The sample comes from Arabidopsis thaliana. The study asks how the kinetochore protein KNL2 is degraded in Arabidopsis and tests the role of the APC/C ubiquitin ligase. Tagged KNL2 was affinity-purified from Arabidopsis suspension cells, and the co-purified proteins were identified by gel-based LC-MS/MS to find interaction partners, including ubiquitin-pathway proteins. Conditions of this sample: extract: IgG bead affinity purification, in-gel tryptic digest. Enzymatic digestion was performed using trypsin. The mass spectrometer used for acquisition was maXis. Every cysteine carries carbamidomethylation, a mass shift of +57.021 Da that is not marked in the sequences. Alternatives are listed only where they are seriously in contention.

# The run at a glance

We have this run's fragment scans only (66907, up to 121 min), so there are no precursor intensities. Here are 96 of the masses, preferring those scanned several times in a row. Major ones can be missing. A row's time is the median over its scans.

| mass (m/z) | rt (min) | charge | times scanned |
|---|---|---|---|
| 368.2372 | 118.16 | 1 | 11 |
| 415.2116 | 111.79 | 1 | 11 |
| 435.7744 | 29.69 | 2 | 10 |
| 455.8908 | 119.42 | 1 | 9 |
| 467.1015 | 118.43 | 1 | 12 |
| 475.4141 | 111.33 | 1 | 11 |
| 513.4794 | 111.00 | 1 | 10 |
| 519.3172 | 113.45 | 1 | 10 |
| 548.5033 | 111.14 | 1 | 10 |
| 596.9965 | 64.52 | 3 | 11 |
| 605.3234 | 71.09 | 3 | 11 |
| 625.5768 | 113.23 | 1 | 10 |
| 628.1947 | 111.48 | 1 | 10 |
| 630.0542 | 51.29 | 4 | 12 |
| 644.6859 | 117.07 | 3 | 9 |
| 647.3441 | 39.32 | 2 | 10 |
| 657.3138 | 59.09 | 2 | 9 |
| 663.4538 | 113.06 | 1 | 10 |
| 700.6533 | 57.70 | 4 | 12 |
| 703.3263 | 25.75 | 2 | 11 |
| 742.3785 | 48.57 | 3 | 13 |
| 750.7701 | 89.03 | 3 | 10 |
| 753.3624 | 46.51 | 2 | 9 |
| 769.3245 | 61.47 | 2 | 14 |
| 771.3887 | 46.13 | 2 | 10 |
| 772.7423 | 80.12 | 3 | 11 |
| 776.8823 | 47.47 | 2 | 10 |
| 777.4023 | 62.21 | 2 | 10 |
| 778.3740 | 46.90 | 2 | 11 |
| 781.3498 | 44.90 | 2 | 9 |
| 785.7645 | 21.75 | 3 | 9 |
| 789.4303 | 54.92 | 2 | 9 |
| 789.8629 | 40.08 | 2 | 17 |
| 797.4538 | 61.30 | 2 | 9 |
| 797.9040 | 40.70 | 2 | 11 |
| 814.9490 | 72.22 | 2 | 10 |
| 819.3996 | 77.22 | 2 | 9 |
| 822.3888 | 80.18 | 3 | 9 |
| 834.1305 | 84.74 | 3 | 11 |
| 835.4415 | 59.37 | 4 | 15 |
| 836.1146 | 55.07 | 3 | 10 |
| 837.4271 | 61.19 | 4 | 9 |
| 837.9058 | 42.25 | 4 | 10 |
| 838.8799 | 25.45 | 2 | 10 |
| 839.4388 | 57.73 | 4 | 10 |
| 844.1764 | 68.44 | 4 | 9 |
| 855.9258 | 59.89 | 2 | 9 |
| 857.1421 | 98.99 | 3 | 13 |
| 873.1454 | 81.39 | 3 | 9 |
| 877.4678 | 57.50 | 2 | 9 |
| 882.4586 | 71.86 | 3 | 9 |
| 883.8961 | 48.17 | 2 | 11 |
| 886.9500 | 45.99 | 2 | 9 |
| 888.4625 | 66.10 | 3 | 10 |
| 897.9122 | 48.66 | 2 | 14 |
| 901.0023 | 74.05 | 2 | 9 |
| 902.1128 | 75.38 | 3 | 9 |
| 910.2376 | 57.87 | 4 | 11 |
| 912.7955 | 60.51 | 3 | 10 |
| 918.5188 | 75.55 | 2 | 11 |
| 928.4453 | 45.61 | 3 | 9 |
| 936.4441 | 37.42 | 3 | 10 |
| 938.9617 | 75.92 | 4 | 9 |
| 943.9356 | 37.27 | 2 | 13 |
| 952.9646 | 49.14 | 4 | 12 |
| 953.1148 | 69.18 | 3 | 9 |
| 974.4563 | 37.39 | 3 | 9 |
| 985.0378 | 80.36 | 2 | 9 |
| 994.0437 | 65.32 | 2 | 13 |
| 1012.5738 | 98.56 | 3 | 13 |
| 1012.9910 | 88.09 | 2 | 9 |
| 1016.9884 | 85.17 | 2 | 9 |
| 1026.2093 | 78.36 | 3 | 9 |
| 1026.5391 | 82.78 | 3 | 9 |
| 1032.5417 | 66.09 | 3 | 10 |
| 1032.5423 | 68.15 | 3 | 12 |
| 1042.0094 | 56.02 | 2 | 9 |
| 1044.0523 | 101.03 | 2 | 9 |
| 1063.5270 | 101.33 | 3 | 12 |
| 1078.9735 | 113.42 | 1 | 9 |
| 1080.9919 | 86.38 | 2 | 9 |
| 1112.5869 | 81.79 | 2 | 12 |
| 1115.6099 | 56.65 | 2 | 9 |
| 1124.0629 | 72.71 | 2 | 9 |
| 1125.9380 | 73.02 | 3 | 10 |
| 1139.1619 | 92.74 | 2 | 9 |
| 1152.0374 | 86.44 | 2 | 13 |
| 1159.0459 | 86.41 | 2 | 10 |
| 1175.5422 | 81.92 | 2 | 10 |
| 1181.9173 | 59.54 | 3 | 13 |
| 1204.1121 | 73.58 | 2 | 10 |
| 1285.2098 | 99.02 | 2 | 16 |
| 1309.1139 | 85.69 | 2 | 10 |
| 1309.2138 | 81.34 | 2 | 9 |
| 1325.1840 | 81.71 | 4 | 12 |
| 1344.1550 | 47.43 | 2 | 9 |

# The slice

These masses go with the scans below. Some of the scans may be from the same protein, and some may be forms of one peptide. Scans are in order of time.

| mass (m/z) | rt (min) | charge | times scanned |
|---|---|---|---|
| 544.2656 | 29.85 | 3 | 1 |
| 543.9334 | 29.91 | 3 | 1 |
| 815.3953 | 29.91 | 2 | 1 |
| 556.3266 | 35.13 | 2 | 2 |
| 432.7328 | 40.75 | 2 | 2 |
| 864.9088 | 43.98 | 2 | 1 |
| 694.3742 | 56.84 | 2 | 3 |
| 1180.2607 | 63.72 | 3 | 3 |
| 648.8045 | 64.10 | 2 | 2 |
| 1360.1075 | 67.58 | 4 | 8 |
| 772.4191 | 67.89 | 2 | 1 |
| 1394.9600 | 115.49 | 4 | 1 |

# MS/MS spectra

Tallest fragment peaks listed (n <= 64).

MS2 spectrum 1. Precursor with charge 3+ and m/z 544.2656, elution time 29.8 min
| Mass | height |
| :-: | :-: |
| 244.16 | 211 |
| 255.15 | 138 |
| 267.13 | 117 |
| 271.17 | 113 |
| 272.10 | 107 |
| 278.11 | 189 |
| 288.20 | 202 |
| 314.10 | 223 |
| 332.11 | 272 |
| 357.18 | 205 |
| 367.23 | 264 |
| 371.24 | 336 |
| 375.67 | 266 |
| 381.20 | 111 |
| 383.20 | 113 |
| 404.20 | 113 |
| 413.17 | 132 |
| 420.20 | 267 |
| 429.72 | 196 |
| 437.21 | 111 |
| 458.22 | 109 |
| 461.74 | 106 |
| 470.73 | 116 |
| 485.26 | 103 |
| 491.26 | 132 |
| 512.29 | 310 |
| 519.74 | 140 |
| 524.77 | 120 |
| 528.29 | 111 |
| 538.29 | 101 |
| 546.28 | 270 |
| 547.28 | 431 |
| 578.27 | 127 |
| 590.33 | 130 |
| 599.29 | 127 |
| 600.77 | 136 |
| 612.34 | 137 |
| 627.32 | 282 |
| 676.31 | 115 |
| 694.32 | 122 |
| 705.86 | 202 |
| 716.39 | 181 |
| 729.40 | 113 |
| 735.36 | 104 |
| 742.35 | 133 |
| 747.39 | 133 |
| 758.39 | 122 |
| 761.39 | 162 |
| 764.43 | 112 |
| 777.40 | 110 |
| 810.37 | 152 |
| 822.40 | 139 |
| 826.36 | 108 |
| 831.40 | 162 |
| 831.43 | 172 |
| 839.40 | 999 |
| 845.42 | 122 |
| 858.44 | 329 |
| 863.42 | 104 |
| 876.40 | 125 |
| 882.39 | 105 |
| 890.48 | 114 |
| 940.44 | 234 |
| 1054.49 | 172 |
Call: EALVYNTPDDHVTR with an M+1 precursor
Reliability: 85%
Not ruled out: n/a
Peak identities: 839.40 y7 | 512.29 y4 | 627.32 y5 | 420.20 y7++ | 940.44 y8 | 1054.49 y9 | 600.77 y10-NH3++ | 742.35 y6 | 470.73 y8++

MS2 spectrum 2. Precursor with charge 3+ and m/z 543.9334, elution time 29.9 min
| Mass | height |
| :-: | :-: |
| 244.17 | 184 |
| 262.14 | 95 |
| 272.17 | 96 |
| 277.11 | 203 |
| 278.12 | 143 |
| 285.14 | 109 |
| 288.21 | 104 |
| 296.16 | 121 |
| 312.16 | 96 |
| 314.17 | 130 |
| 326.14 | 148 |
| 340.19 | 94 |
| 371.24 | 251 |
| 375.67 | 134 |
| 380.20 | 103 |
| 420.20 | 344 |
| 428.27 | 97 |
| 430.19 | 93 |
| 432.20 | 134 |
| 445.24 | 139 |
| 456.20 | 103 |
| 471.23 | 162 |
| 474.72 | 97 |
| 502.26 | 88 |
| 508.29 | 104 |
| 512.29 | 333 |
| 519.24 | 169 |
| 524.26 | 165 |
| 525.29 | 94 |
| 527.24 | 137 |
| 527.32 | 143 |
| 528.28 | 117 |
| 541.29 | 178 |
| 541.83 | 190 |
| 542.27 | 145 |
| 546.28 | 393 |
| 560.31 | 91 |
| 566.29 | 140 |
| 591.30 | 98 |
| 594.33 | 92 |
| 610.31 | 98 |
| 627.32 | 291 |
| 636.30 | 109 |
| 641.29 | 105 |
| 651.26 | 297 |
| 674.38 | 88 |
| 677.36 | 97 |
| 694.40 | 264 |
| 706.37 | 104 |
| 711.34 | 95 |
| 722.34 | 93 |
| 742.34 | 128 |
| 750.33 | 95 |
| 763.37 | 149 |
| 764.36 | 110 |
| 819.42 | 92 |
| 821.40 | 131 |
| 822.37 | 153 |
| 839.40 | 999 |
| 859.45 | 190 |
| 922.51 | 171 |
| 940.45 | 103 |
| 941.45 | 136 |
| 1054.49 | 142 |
Call: EALVYNTPDDHVTR
Reliability: 99%
Not ruled out: n/a
Peak identities: 839.40 y7 | 420.20 y7++ | 512.29 y4 | 627.32 y5 | 822.37 y7-NH3 | 1054.49 y9 | 314.17 b3 | 742.34 y6 | 296.16 b3-H2O | 940.45 y8

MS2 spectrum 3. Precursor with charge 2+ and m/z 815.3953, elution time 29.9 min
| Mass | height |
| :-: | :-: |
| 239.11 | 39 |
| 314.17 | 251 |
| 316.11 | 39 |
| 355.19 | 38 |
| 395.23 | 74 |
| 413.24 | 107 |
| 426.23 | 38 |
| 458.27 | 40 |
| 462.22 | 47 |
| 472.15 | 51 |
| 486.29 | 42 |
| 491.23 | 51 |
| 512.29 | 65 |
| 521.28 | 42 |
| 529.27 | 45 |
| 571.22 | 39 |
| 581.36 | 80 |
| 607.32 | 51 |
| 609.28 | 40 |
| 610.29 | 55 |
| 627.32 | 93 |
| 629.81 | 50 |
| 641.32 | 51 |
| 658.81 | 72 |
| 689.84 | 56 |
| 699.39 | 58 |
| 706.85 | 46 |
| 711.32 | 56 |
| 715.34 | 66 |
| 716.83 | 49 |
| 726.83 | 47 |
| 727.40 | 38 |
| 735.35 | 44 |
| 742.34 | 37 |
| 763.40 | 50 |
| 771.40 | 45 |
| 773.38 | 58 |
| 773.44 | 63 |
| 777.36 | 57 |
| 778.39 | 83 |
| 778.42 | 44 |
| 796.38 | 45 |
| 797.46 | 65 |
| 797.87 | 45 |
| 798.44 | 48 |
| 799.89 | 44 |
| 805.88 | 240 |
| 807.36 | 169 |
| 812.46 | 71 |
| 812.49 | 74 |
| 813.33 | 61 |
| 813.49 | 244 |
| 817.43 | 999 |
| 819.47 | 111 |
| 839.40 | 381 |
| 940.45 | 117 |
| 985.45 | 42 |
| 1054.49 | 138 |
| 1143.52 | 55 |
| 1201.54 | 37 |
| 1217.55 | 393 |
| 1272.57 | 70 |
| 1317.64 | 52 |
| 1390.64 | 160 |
Same neutral mass as scan 2, in a different charge state and at about the same time. The peaks in common include scan 2's b3, y4, y5, y6, y7, y8 and y9.
Call: EALVYNTPDDHVTR
Reliability: 99%
Not ruled out: n/a
Peak identities: 1217.55 y10 | 839.40 y7 | 314.17 b3 | 1054.49 y9 | 940.45 y8 | 413.24 b4 | 627.32 y5 | 395.23 b4-H2O | 658.81 y11++ | 512.29 y4 | 773.38 b7-H2O | 610.29 y5-NH3 | 462.22 y8-NH3++ | 706.85 y12-NH3++ | 609.28 y10++ | 742.34 y6

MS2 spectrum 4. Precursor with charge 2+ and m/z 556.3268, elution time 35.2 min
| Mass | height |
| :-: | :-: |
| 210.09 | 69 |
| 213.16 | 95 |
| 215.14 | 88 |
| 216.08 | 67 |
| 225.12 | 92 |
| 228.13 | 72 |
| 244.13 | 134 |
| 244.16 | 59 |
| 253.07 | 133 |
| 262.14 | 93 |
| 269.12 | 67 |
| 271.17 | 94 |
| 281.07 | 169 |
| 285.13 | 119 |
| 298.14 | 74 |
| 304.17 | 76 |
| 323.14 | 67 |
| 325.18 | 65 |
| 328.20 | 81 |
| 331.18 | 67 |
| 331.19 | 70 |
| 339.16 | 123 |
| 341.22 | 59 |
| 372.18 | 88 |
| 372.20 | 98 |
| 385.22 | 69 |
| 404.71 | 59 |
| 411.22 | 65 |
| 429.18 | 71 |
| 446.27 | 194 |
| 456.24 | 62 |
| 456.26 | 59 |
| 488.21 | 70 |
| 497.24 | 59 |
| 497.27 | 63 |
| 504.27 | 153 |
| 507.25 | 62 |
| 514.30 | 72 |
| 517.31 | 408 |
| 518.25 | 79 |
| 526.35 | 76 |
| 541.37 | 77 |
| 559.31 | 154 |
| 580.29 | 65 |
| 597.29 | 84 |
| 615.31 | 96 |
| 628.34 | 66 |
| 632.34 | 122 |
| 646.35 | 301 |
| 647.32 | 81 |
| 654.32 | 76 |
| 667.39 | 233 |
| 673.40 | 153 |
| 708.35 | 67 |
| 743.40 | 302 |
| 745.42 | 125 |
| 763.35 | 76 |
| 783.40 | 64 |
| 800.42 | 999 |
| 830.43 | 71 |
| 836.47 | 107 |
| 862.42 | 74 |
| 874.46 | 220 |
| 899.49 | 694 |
Call: VLVGPEAGLTR
Reliability: 99%
Not ruled out: n/a
Peak identities: 800.42 y8 | 899.49 y9 | 517.31 y5 | 743.40 y7 | 646.35 y6 | 446.27 y4 | 372.20 y7++ | 213.16 b2 | 298.14 internal PEA | 628.34 y6-H2O | 783.40 y8-NH3

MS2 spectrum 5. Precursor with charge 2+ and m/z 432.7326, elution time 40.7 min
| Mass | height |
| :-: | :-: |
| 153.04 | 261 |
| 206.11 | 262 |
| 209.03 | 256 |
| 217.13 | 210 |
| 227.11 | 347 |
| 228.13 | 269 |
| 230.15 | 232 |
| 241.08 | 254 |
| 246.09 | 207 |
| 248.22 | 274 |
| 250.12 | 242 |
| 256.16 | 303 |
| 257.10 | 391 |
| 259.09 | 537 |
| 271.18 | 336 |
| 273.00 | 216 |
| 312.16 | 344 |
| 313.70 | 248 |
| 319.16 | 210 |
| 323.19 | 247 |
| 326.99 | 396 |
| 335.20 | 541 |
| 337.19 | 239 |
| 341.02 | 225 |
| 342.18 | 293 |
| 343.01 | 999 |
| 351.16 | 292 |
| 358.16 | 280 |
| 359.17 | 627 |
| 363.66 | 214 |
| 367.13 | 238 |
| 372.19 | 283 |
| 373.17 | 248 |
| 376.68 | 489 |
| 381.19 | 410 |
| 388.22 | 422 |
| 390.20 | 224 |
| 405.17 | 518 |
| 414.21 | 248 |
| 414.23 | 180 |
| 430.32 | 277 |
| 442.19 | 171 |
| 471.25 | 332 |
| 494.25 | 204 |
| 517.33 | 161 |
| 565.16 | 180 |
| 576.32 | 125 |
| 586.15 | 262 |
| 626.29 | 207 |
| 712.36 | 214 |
Call: unknown

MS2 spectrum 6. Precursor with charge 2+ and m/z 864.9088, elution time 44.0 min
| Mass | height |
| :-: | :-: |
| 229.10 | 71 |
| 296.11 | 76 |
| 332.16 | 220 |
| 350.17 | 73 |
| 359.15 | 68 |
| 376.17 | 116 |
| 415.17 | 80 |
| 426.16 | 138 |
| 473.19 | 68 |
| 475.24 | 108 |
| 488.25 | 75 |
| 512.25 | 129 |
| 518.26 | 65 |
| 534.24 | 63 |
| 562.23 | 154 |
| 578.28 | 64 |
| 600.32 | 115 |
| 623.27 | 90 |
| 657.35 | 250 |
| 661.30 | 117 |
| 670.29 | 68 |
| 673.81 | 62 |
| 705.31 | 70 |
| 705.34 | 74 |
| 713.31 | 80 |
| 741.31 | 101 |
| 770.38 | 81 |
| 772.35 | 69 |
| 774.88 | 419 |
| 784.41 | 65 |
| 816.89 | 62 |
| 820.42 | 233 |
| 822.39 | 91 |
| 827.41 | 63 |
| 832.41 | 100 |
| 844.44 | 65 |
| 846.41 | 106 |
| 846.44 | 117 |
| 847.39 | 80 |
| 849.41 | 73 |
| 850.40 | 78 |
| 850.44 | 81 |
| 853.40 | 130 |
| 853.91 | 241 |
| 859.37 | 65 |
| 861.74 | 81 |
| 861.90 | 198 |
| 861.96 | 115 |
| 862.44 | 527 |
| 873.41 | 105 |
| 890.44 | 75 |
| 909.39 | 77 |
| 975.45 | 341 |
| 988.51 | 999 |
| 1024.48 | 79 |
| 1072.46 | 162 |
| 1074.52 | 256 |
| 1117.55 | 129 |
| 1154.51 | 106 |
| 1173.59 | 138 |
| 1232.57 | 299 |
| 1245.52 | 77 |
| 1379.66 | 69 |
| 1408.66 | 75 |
Call: VSYFDEPAYGPVQEK
Reliability: 99%
Not ruled out: n/a
Peak identities: 988.51 y9 | 1232.57 y11 | 657.35 y6 | 820.42 y7 | 332.16 b3-H2O | 1072.46 b9 | 426.16 internal YFD | 1117.55 y10 | 600.32 y5 | 741.31 b6 | 713.31 a6 | 909.39 b8 | 350.17 b3 | 1379.66 y12

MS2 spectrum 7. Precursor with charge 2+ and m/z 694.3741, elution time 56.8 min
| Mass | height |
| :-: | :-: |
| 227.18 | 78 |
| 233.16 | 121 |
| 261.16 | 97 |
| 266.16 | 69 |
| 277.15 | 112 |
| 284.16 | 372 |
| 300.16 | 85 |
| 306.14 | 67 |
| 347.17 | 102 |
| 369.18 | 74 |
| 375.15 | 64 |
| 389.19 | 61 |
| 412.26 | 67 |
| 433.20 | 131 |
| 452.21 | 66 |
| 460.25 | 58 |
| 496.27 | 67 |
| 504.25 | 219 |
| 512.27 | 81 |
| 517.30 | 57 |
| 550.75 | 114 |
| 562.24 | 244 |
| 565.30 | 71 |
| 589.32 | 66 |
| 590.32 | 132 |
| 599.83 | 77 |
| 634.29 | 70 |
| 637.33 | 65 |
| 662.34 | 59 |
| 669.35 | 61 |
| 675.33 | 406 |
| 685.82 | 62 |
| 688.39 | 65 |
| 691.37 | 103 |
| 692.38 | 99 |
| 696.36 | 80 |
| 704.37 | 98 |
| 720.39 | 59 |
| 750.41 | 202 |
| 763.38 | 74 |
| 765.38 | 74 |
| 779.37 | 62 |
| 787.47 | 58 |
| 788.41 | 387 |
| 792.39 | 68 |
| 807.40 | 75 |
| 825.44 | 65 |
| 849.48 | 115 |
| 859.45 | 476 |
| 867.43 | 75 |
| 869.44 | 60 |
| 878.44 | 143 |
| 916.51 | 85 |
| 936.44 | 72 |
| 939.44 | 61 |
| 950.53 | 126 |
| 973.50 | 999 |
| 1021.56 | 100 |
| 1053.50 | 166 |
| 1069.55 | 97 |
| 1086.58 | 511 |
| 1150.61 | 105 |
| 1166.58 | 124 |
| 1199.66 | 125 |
Call: STLLNALLEEER
Reliability: 99%
Not ruled out: n/a
Peak identities: 973.50 y8 | 1086.58 y9 | 859.45 y7 | 675.33 y5 | 788.41 y6 | 284.16 b3-H2O | 562.24 y4 | 433.20 y3 | 1199.66 y10 | 1069.55 y9-NH3 | 512.27 b5-NH3 | 227.18 internal LL

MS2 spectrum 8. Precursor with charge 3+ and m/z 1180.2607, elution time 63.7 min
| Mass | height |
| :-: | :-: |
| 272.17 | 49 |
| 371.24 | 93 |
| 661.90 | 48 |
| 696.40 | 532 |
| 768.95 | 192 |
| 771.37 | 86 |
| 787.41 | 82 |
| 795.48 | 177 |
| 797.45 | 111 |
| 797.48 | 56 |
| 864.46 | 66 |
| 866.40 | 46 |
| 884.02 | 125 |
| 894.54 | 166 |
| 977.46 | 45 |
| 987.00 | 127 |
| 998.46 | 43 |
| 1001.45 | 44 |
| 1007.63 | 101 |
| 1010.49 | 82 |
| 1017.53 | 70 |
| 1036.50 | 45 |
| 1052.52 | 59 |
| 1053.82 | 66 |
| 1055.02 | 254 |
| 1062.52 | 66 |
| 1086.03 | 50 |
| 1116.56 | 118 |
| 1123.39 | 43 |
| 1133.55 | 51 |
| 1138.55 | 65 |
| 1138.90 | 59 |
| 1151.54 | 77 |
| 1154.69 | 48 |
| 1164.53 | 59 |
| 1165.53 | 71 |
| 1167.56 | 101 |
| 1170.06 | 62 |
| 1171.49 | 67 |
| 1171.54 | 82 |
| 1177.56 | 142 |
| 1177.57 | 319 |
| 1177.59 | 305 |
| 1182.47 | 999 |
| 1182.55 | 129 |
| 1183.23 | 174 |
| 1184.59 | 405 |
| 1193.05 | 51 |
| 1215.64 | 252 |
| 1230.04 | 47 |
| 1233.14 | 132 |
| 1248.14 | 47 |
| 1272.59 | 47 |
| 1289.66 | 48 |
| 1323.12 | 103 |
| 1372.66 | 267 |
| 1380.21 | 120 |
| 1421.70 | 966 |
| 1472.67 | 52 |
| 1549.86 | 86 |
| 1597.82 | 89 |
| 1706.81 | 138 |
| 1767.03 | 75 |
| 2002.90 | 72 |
Call: LKLVHTTTTTTTTTTNTEFVKSSCTFTTYPR
Reliability: 60%
Not ruled out: n/a
Peak identities: 894.54 b8 | 1323.12 y23++ | 1171.54 y20++ | 272.17 y2 | 1272.59 y22++

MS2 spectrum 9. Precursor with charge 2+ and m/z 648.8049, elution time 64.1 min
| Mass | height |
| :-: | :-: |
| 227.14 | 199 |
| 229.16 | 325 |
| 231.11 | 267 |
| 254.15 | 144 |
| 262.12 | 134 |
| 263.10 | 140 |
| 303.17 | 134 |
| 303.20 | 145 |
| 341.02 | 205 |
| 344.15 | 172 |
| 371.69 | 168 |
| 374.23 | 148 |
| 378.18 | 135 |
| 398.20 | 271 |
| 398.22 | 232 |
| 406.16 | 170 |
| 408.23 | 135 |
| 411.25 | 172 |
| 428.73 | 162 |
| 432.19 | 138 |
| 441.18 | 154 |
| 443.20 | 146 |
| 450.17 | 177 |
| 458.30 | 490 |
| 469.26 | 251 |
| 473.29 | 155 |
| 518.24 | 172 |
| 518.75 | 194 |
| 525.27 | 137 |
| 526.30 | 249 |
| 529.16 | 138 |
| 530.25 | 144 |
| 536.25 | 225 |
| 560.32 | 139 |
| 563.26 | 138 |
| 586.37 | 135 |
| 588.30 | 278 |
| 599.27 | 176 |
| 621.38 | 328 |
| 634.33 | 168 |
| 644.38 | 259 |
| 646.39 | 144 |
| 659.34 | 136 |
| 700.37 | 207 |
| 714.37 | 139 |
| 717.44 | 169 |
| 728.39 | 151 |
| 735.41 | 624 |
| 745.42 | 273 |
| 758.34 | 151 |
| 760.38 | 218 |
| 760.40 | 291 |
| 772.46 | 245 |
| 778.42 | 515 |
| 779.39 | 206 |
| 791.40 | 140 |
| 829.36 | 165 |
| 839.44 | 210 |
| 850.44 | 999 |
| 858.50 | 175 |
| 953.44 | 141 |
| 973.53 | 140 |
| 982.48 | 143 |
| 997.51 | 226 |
Call: KSQM(ox)MSDALNR
Reliability: 25%
Not ruled out: KSQMM(ox)SDALNR (prob. 15%)
Same sequence; the site is what is uncertain.
Peak identities (best match): 588.30 y5 | 473.29 y4 | 953.44 y8

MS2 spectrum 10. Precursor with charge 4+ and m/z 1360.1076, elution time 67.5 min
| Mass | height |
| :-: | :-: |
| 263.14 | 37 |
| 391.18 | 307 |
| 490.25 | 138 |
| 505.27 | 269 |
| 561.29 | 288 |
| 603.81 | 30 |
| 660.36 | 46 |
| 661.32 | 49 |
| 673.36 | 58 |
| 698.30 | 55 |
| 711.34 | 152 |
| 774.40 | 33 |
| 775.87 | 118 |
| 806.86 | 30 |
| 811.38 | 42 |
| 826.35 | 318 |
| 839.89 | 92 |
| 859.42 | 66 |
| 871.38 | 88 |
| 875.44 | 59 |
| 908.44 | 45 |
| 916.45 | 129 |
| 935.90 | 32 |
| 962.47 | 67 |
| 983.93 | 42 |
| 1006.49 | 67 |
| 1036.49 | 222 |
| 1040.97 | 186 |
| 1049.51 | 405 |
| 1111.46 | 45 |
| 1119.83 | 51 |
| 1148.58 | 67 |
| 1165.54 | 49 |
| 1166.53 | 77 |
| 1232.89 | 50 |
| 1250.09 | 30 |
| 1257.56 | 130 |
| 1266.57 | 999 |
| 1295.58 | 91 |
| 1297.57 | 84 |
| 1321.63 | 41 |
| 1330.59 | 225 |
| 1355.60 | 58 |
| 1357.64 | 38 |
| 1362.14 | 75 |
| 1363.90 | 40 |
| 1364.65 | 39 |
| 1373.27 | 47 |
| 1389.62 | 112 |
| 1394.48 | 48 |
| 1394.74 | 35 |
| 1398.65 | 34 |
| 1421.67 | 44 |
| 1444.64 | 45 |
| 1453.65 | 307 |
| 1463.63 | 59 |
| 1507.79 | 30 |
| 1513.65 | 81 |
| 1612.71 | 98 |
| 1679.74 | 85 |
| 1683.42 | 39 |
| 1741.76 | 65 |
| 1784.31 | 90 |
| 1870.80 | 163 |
Call: none found

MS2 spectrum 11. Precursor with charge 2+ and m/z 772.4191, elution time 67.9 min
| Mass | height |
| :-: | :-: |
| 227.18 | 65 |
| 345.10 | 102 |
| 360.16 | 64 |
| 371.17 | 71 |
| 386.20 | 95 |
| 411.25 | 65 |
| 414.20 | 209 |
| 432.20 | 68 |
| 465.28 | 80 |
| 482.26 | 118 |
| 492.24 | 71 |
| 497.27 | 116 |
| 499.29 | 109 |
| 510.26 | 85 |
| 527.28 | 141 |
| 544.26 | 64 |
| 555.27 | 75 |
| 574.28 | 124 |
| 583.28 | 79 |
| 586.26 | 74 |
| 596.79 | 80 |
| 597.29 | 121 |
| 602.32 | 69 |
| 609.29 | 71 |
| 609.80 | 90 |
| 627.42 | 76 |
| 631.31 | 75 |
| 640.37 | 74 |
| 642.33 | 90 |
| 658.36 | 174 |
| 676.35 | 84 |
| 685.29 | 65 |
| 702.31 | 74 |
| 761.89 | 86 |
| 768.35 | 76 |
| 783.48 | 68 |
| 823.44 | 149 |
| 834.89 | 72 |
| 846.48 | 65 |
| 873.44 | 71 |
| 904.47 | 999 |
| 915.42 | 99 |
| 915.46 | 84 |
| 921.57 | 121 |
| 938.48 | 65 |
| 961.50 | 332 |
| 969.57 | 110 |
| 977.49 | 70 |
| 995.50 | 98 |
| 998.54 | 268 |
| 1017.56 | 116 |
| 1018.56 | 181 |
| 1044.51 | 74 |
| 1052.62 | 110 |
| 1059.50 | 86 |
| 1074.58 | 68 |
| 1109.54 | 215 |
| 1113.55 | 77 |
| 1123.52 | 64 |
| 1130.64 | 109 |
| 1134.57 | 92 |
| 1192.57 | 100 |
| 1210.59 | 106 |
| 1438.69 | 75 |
Call: IDANLLPTVMLMGR
Reliability: 70%
Not ruled out: n/a
Peak identities: 904.47 y8 | 414.20 b4 | 658.36 y12++ | 527.28 b5 | 1017.56 y9 | 1130.64 y10 | 499.29 a5 | 386.20 a4 | 510.26 b5-NH3 | 640.37 b6

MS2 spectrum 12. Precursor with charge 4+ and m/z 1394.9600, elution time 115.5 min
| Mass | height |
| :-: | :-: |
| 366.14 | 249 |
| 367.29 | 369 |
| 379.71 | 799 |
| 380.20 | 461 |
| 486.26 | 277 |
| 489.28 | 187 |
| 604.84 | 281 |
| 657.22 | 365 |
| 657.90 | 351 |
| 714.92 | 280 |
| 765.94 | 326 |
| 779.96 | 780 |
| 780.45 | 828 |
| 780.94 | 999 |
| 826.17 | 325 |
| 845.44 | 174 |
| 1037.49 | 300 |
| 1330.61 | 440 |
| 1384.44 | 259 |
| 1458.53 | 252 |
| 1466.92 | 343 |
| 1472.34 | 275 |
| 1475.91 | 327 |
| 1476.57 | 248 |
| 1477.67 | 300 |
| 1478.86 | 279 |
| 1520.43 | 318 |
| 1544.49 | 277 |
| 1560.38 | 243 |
Call: no confident match

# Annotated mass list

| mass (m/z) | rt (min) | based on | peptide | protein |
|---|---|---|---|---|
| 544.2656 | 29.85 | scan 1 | EALVYNTPDDHVTR with an M+1 precursor | ENGA-2 |
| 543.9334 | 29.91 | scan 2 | EALVYNTPDDHVTR | ENGA-2 |
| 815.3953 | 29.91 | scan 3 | EALVYNTPDDHVTR | ENGA-2 |
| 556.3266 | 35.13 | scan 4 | VLVGPEAGLTR | ENGA-2 |
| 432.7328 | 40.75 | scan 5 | no label | - |
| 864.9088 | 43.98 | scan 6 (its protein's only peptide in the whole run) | VSYFDEPAYGPVQEK | SMU2 (rests on one peptide) |
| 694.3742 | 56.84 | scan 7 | STLLNALLEEER | ENGA-2 |
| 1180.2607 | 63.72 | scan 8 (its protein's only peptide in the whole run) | LKLVHTTTTTTTTTTNTEFVKSSCTFTTYPR (uncertain) | hypothetical protein (A0A7G2FL85), if the peptide is right (rests on one peptide) |
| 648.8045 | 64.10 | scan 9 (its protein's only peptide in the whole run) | KSQM(ox)MSDALNR (only a guess) | ADP-ribosyl cyclase/cyclic ADP-ribose hydrolase (A0A5S9WYW8), if the peptide is right (rests on one peptide) |
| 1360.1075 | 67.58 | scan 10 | no label | - |
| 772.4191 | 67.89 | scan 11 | IDANLLPTVMLMGR (uncertain) | ENGA-2, if the peptide is right |
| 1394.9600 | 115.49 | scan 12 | no label | - |

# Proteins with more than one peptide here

- Scans 1, 2, 3, 4 and 7: 3 peptides of GTPase Der (ENGA-2, F4KFX1). These scans cover residues 142-155 and 331-353 of its 621 residues. Scan 11 may belong here too.